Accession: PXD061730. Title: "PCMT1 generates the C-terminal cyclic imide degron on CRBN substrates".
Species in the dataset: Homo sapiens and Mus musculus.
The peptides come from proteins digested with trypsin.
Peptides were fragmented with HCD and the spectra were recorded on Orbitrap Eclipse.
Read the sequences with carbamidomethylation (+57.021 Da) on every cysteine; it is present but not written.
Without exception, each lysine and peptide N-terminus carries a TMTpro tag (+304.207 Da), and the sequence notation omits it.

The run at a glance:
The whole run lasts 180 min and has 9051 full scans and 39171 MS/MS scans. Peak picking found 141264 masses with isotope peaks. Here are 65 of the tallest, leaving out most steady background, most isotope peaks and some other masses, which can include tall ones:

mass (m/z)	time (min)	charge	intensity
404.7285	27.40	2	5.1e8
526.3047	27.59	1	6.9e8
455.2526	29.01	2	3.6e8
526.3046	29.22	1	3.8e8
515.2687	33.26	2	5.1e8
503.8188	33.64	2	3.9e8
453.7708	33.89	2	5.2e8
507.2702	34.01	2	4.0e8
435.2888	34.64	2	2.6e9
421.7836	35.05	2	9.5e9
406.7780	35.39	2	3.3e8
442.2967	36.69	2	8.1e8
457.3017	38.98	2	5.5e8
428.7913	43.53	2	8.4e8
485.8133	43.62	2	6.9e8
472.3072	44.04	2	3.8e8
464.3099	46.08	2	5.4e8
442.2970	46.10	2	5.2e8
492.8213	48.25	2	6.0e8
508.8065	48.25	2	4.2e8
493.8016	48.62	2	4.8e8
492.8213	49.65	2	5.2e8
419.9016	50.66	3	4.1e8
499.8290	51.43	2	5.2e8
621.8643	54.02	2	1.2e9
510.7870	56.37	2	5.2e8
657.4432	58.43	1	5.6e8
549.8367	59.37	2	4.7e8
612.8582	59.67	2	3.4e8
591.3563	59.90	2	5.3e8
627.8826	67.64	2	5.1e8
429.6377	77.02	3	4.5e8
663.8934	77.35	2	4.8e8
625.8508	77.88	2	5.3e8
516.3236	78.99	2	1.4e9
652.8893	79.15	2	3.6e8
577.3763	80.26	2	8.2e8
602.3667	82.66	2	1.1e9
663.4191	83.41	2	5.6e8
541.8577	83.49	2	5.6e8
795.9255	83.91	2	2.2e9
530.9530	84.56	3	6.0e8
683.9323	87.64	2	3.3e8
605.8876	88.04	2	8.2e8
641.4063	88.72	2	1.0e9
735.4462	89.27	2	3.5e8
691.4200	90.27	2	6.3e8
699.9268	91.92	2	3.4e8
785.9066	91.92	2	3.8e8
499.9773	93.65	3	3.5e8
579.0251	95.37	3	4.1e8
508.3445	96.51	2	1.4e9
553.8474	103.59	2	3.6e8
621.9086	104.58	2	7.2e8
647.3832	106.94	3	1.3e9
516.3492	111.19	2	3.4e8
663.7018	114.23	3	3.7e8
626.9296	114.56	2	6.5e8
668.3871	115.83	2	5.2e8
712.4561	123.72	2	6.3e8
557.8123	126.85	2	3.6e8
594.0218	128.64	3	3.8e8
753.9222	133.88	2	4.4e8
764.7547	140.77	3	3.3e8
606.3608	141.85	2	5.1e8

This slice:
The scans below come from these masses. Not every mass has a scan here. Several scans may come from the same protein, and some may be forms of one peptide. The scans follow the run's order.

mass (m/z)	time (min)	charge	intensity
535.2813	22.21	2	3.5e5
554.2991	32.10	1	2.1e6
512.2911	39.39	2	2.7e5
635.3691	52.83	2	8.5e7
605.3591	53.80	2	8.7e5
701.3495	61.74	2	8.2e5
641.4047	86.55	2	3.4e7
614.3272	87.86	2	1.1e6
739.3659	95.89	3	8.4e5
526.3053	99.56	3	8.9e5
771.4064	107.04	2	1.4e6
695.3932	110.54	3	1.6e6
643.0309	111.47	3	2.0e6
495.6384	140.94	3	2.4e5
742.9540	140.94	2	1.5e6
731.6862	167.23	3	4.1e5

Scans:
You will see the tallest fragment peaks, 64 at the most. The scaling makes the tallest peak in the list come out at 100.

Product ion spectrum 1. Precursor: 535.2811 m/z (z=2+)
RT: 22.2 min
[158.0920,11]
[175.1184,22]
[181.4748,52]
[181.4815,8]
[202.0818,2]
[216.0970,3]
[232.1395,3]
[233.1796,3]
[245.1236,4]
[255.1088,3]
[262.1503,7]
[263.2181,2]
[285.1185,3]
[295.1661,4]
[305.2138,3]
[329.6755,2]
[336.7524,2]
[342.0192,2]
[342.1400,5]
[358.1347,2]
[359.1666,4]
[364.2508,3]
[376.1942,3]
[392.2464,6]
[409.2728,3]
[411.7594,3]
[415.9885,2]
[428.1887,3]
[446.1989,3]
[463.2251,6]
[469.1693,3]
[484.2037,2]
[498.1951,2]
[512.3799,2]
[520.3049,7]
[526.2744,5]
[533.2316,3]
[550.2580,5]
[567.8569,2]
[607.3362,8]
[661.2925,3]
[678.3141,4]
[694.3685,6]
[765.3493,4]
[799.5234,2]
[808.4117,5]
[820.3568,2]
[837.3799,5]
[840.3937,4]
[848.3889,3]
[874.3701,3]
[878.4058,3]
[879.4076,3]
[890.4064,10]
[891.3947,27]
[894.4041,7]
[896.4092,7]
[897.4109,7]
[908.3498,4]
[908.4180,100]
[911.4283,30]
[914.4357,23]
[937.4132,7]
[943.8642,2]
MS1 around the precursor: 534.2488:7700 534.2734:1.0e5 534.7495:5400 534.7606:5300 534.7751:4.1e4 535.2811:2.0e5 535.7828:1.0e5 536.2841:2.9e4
Ion assignments:
  158.0920 y1-NH3
  175.1184 y1
  245.1236 y2-NH3
  262.1503 y2
  305.2138 cleaved tag
  359.1666 y3-NH3
  364.2508 a1
  376.1942 y3
  392.2464 b1
  446.1989 y4-NH3
  463.2251 y4
  520.3049 b2
  526.2744 p-H2O 2+
  533.2316 y5-NH3
  550.2580 y5
  607.3362 b3
  661.2925 y6-NH3
  678.3141 y6
  694.3685 b4
  808.4117 b5
First choice: SQSSNSR
Probability: 0.99
Other possibilities: none close
From: Vitronectin (Vtn, P29788)

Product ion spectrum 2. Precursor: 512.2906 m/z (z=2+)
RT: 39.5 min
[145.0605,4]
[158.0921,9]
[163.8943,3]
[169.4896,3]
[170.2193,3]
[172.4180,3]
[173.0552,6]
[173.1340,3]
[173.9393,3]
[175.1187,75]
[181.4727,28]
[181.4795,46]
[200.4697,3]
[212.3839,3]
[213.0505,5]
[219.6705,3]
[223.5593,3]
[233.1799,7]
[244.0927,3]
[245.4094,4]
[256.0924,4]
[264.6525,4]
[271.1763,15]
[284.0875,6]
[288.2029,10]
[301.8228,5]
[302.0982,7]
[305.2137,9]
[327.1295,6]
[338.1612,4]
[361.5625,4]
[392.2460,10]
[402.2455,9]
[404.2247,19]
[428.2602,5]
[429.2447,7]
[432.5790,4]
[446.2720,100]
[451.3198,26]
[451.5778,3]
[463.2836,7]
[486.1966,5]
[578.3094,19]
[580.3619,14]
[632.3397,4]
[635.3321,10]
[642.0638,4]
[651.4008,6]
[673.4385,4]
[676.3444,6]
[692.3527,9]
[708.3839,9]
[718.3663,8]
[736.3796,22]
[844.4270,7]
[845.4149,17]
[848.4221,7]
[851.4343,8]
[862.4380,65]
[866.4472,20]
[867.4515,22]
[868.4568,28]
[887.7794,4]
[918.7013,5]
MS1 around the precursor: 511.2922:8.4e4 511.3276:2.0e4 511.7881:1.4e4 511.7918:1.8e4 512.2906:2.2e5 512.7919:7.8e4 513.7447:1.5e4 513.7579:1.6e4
Ion assignments:
  158.0921 y1-NH3
  175.1187 y1
  244.0927 internal EGG
  271.1763 y2-NH3
  288.2029 y2
  305.2137 cleaved tag
  392.2460 b1
  428.2602 y4-H2O
  429.2447 y4-NH3
  446.2720 y4
  578.3094 b3
  632.3397 y6
  635.3321 b4
  708.3839 a5
  718.3663 b5-H2O
  736.3796 b5
First choice: SEGGTIR
Probability: 0.55
Other possibilities: none close
From: La ribonucleoprotein 1B (Larp1b, F6U5V1), if the peptide is right

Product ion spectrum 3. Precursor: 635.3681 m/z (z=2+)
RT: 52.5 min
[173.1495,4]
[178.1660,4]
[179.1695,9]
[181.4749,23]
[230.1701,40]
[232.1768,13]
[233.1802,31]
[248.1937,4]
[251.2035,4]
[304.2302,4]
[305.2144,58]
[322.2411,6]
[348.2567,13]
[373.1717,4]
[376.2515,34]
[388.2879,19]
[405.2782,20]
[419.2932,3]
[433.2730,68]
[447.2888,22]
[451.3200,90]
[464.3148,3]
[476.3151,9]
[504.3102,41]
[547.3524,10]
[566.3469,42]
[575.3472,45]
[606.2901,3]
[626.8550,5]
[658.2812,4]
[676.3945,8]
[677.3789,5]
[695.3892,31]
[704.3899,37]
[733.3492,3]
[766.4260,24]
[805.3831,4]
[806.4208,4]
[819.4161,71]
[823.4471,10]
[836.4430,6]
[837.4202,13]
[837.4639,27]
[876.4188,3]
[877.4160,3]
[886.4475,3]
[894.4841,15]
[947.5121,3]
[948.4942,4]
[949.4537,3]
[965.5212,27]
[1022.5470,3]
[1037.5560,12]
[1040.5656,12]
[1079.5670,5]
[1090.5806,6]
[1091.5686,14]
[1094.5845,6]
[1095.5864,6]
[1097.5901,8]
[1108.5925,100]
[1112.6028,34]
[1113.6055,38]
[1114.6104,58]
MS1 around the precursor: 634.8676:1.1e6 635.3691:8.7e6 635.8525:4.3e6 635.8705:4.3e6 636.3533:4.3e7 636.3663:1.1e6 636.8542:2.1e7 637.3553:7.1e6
Ion assignments: nothing assigned
First choice: no confident match

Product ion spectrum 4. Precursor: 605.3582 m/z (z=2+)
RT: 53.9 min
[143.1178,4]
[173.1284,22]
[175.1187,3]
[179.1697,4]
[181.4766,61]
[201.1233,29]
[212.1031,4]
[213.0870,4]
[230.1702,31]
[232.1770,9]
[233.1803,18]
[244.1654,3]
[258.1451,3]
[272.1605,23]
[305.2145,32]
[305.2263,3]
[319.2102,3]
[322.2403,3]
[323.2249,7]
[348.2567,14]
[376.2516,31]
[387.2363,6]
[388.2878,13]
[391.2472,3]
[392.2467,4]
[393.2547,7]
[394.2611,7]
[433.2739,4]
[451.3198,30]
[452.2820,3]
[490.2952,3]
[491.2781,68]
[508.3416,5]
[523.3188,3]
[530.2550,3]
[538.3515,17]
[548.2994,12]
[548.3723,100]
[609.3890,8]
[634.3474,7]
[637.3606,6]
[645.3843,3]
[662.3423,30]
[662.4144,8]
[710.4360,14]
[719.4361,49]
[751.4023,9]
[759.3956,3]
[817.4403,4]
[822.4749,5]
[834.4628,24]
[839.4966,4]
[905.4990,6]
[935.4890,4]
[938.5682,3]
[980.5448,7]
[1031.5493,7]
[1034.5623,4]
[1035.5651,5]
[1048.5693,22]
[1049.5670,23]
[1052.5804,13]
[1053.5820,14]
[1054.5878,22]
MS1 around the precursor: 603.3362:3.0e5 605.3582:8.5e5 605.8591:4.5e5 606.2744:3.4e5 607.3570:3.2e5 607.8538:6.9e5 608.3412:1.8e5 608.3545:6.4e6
Ion assignments:
  212.1031 internal GGP
  305.2145 cleaved tag
  348.2567 a1
  376.2516 b1
  451.3198 y1
  491.2781 b2
  548.2994 b3
  548.3723 y2
  634.3474 a5
  645.3843 y4-NH3
  662.3423 b5
  662.4144 y4
  719.4361 y5
  759.3956 b6
  817.4403 y6-NH3
  834.4628 y6
First choice: ADGGGPK
Probability: 0.98
Other possibilities: none close
From: Transmembrane protein 245 (TMEM245, Q9H330, Homo sapiens)

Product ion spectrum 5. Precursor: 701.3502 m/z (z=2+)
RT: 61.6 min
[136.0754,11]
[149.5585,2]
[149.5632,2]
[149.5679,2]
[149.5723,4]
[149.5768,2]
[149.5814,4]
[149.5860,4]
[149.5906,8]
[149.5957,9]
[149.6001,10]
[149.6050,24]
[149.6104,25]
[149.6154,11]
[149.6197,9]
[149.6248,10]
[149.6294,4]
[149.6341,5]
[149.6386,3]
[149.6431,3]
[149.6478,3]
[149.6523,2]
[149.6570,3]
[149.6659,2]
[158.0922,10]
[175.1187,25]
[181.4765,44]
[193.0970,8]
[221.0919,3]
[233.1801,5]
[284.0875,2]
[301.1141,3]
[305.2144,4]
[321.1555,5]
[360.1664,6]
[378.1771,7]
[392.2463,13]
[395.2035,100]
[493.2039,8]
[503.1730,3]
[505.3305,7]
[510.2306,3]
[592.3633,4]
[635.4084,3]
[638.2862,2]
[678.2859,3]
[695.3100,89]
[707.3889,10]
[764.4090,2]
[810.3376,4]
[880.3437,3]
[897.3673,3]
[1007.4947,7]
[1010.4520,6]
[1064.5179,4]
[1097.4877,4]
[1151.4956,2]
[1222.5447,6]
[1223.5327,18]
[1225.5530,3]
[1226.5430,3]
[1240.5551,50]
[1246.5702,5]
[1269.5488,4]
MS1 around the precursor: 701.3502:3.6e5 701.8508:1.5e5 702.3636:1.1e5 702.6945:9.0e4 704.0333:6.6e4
Ion assignments:
  136.0754 Y immonium
  158.0922 y1-NH3
  175.1187 y1
  193.0970 internal GY-CO
  221.0919 internal GY
  301.1141 internal DGQ
  305.2144 cleaved tag
  321.1555 y2-NH3
  378.1771 y3-NH3
  392.2463 b1
  395.2035 y3
  493.2039 y4-NH3
  505.3305 b2
  510.2306 y4
  592.3633 b3
  638.2862 y5
  678.2859 y6-NH3
  695.3100 y6
  707.3889 b4
  764.4090 b5
  810.3376 y7
  880.3437 y8-NH3
  897.3673 y8
  1007.4947 b7
  1010.4520 y9
  1064.5179 b8
First choice: SLSDGQDGYR
Probability: 0.99
Other possibilities: none close
From: Semaphorin-4G (Sema4g, Q9WUH7)

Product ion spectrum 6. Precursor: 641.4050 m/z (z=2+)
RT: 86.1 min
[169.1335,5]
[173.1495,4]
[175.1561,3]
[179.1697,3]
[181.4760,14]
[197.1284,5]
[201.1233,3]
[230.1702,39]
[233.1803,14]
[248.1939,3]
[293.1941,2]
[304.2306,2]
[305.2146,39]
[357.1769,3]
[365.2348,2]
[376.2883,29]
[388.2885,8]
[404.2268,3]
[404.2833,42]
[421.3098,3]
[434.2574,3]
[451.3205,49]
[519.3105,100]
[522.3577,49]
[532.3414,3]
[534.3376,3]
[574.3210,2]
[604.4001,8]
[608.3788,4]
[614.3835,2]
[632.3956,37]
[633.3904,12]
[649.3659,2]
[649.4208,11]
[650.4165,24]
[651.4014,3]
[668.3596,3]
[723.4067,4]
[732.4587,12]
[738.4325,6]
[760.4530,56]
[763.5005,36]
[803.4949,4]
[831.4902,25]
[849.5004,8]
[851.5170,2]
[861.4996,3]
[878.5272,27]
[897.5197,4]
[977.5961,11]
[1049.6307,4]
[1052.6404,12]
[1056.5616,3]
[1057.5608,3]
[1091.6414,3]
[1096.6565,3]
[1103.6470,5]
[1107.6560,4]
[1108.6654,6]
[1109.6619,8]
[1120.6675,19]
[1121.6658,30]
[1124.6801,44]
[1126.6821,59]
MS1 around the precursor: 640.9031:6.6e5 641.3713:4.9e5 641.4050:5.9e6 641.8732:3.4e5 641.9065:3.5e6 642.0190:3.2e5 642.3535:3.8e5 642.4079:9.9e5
Ion assignments: nothing assigned
First choice: unidentified

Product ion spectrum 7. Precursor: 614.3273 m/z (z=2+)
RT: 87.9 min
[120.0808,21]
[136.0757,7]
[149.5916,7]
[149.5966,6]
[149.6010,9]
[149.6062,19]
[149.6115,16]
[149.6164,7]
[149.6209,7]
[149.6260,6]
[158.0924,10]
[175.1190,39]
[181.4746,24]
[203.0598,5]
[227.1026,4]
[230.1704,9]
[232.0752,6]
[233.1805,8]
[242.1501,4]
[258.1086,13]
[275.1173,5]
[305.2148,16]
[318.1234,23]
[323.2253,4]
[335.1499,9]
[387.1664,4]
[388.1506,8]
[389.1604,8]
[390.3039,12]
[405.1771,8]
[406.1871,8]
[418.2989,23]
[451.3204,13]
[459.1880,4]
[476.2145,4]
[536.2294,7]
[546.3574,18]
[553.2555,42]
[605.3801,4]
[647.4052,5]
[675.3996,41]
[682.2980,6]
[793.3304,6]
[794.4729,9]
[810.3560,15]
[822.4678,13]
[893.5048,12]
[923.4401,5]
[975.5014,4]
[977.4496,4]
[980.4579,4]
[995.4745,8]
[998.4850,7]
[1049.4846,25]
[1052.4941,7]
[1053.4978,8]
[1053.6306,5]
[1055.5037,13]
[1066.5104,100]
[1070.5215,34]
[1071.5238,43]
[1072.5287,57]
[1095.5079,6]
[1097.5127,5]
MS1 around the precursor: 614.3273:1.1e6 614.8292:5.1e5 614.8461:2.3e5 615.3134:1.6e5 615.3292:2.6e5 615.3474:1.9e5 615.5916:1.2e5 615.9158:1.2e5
Ion assignments:
  120.0808 F immonium
  158.0924 y1-NH3
  175.1190 y1
  305.2148 cleaved tag
  318.1234 y2-NH3
  335.1499 y2
  387.1664 internal QEF-H2O
  389.1604 y3-NH3
  390.3039 a1
  405.1771 internal QEF
  406.1871 y3
  418.2989 b1
  476.2145 internal QEFA
  536.2294 y4-NH3
  546.3574 b2
  553.2555 y4
  647.4052 a3
  675.3996 b3
  682.2980 y5
  793.3304 y6-NH3
  794.4729 a4
  810.3560 y6
  822.4678 b4
  893.5048 b5
First choice: LQEFACR
Probability: 0.65
Other possibilities: IQEFACR (0.30)
I/L variants: identical fragment masses.
From: Alpha-mannosidase 2C1 (Man2c1, Q91W89)

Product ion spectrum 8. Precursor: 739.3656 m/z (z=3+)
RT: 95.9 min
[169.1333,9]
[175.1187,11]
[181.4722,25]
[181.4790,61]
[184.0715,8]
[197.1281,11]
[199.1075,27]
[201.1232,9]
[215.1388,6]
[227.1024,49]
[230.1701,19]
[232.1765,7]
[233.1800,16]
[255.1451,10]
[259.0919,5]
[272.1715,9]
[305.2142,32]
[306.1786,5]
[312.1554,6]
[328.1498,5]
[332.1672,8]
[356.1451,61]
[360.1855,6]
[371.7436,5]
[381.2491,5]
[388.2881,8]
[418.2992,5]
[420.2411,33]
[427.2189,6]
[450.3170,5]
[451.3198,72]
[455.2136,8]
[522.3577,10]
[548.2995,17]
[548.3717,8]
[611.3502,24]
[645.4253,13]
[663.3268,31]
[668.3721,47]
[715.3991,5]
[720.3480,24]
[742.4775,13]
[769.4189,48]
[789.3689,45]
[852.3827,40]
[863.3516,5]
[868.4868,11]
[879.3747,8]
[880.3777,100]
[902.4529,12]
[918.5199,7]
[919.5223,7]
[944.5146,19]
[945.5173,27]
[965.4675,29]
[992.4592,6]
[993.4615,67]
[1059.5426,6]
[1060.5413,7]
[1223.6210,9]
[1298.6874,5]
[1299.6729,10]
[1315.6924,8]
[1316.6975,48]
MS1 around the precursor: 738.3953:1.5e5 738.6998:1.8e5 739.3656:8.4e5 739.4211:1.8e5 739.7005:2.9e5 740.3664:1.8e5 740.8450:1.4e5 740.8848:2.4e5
Ion assignments:
  305.2142 cleaved tag
  306.1786 y2 2+
  356.1451 internal PEE
  420.2411 b1
  451.3198 y1
  455.2136 internal PEEV
  548.2995 b2
  611.3502 y2
  663.3268 b3
  668.3721 y3
  720.3480 b4
  769.4189 y4
  852.3827 a5
  863.3516 b5-NH3
  868.4868 y5
  880.3777 b5
  965.4675 a6
  993.4615 b6
  1223.6210 y8
First choice: DQDGCLPEEVTGCK
Probability: 0.99
Other possibilities: none close
From: Acyl-CoA-binding domain-containing protein 6 (Acbd6, Q9D061)

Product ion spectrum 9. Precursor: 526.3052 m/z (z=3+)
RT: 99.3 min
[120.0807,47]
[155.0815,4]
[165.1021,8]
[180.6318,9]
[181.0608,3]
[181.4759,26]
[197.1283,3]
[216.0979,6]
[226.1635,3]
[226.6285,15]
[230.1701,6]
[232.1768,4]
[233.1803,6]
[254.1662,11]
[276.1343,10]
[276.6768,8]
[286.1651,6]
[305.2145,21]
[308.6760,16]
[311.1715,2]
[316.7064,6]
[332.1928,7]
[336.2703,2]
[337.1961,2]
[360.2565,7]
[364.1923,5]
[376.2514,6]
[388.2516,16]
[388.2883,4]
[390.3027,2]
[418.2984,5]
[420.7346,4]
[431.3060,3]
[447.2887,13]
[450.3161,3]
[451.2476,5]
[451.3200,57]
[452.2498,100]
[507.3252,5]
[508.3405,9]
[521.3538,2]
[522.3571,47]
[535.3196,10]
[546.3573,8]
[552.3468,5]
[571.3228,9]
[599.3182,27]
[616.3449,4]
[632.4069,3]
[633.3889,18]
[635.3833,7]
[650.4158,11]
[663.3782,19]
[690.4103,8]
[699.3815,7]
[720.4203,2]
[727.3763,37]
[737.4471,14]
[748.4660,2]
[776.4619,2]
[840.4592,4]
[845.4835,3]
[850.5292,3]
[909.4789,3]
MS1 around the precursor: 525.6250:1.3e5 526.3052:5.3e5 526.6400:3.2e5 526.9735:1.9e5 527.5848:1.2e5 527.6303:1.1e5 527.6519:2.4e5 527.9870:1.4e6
Ion assignments:
  120.0807 F immonium
  216.0979 internal SQ
  226.1635 y1 2+
  276.1343 internal FQ
  305.2145 cleaved tag
  451.3200 y1
  452.2498 b1
  522.3571 y2
  535.3196 b2-CH4SO
  571.3228 a2
  599.3182 b2
  632.4069 y3-H2O
  633.3889 y3-NH3
  650.4158 y3
  663.3782 b3-CH4SO
  699.3815 a3
  720.4203 y4-NH3
  727.3763 b3
  737.4471 y4
  776.4619 b4-CH4SO
  840.4592 b4
  850.5292 y5
  909.4789 b5-H2O
First choice: M(ox)FQLSQAK
Probability: 0.99
Other possibilities: none close
From: Alpha-mannosidase 2C1 (Man2c1, Q91W89)

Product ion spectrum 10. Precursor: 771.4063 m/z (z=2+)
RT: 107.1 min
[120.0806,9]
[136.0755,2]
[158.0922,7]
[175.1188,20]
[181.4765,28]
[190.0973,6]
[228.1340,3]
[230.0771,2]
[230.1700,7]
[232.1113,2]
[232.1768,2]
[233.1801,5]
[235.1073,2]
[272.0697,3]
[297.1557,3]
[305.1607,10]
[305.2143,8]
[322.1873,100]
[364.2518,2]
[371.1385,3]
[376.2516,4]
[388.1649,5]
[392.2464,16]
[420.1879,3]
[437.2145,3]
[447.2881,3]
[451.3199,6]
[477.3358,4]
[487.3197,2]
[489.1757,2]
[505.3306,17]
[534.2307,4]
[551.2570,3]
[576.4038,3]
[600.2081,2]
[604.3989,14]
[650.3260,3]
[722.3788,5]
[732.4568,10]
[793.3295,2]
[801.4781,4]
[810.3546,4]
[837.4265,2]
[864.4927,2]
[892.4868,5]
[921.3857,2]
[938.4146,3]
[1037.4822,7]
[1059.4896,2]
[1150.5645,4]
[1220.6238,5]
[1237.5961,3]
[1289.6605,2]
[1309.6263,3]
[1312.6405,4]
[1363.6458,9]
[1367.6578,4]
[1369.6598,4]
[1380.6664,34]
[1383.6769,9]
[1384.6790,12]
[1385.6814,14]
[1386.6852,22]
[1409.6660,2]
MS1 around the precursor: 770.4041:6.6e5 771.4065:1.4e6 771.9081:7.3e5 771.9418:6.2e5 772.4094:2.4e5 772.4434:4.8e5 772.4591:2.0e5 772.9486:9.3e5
Ion assignments:
  120.0806 F immonium
  158.0922 y1-NH3
  175.1188 y1
  228.1340 internal VQ
  230.0771 internal ND
  305.1607 y2-NH3
  305.2143 cleaved tag
  322.1873 y2
  364.2518 a1
  388.1649 internal VQC
  392.2464 b1
  420.1879 y3-NH3
  437.2145 y3
  477.3358 a2
  487.3197 b2-H2O
  489.1757 internal CVND
  505.3306 b2
  534.2307 y4-NH3
  551.2570 y4
  576.4038 a3
  604.3989 b3
  650.3260 y5
  732.4568 b4
  793.3295 y6-NH3
  810.3546 y6
  864.4927 a5
  892.4868 b5
  921.3857 y7-NH3
  938.4146 y7
  1037.4822 y8
  1150.5645 y9
  1220.6238 b8
First choice: SIVQCVNDFR
Probability: 0.99
Other possibilities: none close
From: Triacylglycerol hydrolase DDHD2 (Ddhd2, Q80Y98)

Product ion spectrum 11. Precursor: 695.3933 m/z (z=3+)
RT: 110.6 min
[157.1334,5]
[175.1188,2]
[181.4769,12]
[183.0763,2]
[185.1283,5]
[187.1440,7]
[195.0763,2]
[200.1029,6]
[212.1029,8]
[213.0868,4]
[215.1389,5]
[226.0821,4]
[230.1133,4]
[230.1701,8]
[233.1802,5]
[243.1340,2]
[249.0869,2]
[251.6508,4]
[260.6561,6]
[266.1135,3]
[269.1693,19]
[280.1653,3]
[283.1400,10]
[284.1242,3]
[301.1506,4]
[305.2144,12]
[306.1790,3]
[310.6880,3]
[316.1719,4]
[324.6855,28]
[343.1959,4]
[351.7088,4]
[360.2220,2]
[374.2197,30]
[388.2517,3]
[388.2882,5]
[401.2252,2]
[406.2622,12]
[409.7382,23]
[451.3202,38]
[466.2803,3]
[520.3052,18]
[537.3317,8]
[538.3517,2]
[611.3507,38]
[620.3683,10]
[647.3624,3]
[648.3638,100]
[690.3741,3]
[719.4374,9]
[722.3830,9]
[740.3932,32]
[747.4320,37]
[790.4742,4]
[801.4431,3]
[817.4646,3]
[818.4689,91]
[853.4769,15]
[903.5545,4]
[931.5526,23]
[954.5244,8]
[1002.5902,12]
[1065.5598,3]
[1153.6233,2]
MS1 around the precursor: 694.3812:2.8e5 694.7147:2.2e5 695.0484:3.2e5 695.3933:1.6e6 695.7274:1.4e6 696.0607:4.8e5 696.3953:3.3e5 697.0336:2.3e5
Ion assignments:
  157.1334 internal AI-CO
  185.1283 internal AI
  187.1440 internal TL-CO
  200.1029 internal AQ
  212.1029 internal QT-H2O
  215.1389 internal TL
  230.1133 internal QT
  243.1340 internal LE
  283.1400 internal AQT-H2O
  301.1506 internal AQT
  305.2144 cleaved tag
  306.1790 y2 2+
  343.1959 internal QTL
  406.2622 b1
  451.3202 y1
  520.3052 b2
  611.3507 y2
  620.3683 a3
  648.3638 b3
  719.4374 a4
  722.3830 y3-H2O
  740.3932 y3
  747.4320 b4
  790.4742 a5
  801.4431 b5-NH3
  818.4689 b5
  853.4769 y4
  903.5545 a6
  931.5526 b6
  954.5244 y5
  1002.5902 b7
  1065.5598 y6-NH3
  1153.6233 y7
First choice: TNQVAIAQTLECK
Probability: 0.99
Other possibilities: none close
From: Nocturnin (Noct, O35710)

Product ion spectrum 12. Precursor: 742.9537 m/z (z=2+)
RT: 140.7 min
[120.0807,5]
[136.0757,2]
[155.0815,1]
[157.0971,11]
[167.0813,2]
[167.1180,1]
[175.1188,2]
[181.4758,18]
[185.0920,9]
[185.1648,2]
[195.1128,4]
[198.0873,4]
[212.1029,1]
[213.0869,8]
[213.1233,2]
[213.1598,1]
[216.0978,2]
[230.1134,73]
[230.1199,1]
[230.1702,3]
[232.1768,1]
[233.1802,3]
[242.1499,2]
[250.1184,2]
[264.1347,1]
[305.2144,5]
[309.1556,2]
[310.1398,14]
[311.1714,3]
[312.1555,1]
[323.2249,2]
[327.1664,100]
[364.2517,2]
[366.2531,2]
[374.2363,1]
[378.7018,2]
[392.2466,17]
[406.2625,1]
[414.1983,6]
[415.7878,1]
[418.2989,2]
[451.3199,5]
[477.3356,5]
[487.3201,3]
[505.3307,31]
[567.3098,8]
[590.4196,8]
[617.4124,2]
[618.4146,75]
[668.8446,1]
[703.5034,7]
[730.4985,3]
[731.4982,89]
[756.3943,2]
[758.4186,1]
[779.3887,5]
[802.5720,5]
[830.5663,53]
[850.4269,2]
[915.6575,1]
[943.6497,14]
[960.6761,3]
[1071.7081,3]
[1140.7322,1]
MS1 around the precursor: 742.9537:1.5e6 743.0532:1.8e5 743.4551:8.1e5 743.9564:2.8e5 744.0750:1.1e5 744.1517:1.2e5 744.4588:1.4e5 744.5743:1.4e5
Ion assignments:
  157.0971 internal SP-CO
  167.0813 internal SP-H2O
  167.1180 internal PP-CO
  185.0920 internal SP
  185.1648 internal LV-CO
  195.1128 internal PP
  198.0873 internal QS-H2O
  212.1029 y2-H2O
  213.0869 y2-NH3
  213.1598 internal LV
  216.0978 internal QS
  230.1134 y2
  242.1499 internal LQ
  305.2144 cleaved tag
  309.1556 y3-H2O
  310.1398 y3-NH3
  327.1664 y3
  364.2517 a1
  392.2466 b1
  414.1983 y4
  477.3356 a2
  487.3201 b2-H2O
  505.3307 b2
  590.4196 a3
  618.4146 b3
  703.5034 a4
  731.4982 b4
  802.5720 a5
  830.5663 b5
  915.6575 a6
  943.6497 b6
  1071.7081 b7
  1140.7322 b8-H2O
First choice: SLLLVLQSPPN
Probability: 0.99
Other possibilities: none close
From: Alpha-mannosidase 2C1 (Man2c1, Q91W89)

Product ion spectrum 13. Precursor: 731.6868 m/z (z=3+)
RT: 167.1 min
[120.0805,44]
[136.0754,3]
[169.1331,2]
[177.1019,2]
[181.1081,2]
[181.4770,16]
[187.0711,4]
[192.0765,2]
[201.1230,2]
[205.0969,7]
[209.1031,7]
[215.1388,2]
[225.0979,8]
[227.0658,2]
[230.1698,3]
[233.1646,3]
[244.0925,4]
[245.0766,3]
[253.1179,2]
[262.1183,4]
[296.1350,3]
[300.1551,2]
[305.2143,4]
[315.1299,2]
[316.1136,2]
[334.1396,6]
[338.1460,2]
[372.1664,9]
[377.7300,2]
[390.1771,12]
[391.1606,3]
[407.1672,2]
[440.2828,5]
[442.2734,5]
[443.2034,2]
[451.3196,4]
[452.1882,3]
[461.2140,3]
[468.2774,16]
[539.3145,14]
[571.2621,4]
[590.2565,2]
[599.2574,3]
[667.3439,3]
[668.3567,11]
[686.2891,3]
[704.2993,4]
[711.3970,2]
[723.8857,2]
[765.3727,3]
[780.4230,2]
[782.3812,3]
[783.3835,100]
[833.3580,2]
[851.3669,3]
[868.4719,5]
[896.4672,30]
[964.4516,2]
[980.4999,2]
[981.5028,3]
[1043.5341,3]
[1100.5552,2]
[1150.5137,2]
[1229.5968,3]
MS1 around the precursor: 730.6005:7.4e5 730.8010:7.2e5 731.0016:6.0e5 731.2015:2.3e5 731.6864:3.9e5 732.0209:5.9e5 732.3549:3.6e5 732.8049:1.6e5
Ion assignments:
  120.0805 F immonium
  136.0754 Y immonium
  177.1019 internal FG-CO
  181.1081 internal AH-CO
  187.0711 internal GE
  205.0969 internal FG
  209.1031 internal AH
  225.0979 internal HS
  227.0658 internal ED-H2O
  244.0925 internal NE
  245.0766 internal ED
  253.1179 y2
  262.1183 internal FN
  296.1350 internal AHS
  300.1551 internal GEL
  305.2143 cleaved tag
  315.1299 internal NEA
  316.1136 internal AED
  334.1396 internal FGE
  338.1460 internal EAH
  372.1664 y3-H2O
  390.1771 y3
  391.1606 internal FNE
  440.2828 a1
  443.2034 y4-H2O
  452.1882 internal NEAH
  461.2140 y4
  468.2774 b1
  539.3145 b2
  590.2565 y5
  668.3567 b3
  686.2891 y6-H2O
  704.2993 y6
  765.3727 b4-H2O
  783.3835 b4
  833.3580 y7-H2O
  851.3669 y7
  868.4719 a5
  896.4672 b5
  964.4516 y8
  1043.5341 b6
  1100.5552 b7
  1150.5137 y10
  1229.5968 b8
First choice: YAEDIFGELFNEAHSF
Probability: 0.99
Other possibilities: none close
From: Actin-binding protein WASF1 (Wasf1, Q8R5H6)

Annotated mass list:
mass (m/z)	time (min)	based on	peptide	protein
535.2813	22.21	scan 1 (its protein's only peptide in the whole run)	SQSSNSR	Vtn (rests on one peptide)
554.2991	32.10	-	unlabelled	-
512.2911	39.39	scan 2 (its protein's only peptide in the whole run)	SEGGTIR (uncertain)	Larp1b, if the peptide is right (rests on one peptide)
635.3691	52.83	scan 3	unlabelled	-
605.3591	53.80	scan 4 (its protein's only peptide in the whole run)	ADGGGPK	TMEM245 (rests on one peptide)
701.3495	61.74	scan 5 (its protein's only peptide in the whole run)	SLSDGQDGYR	Sema4g (rests on one peptide)
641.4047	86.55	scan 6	unlabelled	-
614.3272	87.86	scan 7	LQEFACR (I or L uncertain)	Man2c1
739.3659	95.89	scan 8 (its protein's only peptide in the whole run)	DQDGCLPEEVTGCK	Acbd6 (rests on one peptide)
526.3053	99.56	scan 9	M(ox)FQLSQAK	Man2c1
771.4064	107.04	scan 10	SIVQCVNDFR	Ddhd2
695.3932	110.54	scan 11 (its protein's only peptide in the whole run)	TNQVAIAQTLECK	Noct (rests on one peptide)
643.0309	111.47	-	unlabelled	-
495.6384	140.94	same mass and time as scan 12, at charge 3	SLLLVLQSPPN	Man2c1
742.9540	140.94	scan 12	SLLLVLQSPPN	Man2c1
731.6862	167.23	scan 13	YAEDIFGELFNEAHSF	Wasf1

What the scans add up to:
- Scans 7, 9 and 12: 3 peptides of Alpha-mannosidase 2C1 (Man2c1, Q91W89). These scans cover residues 169-176, 316-322 and 1029-1039 of its 1039 residues.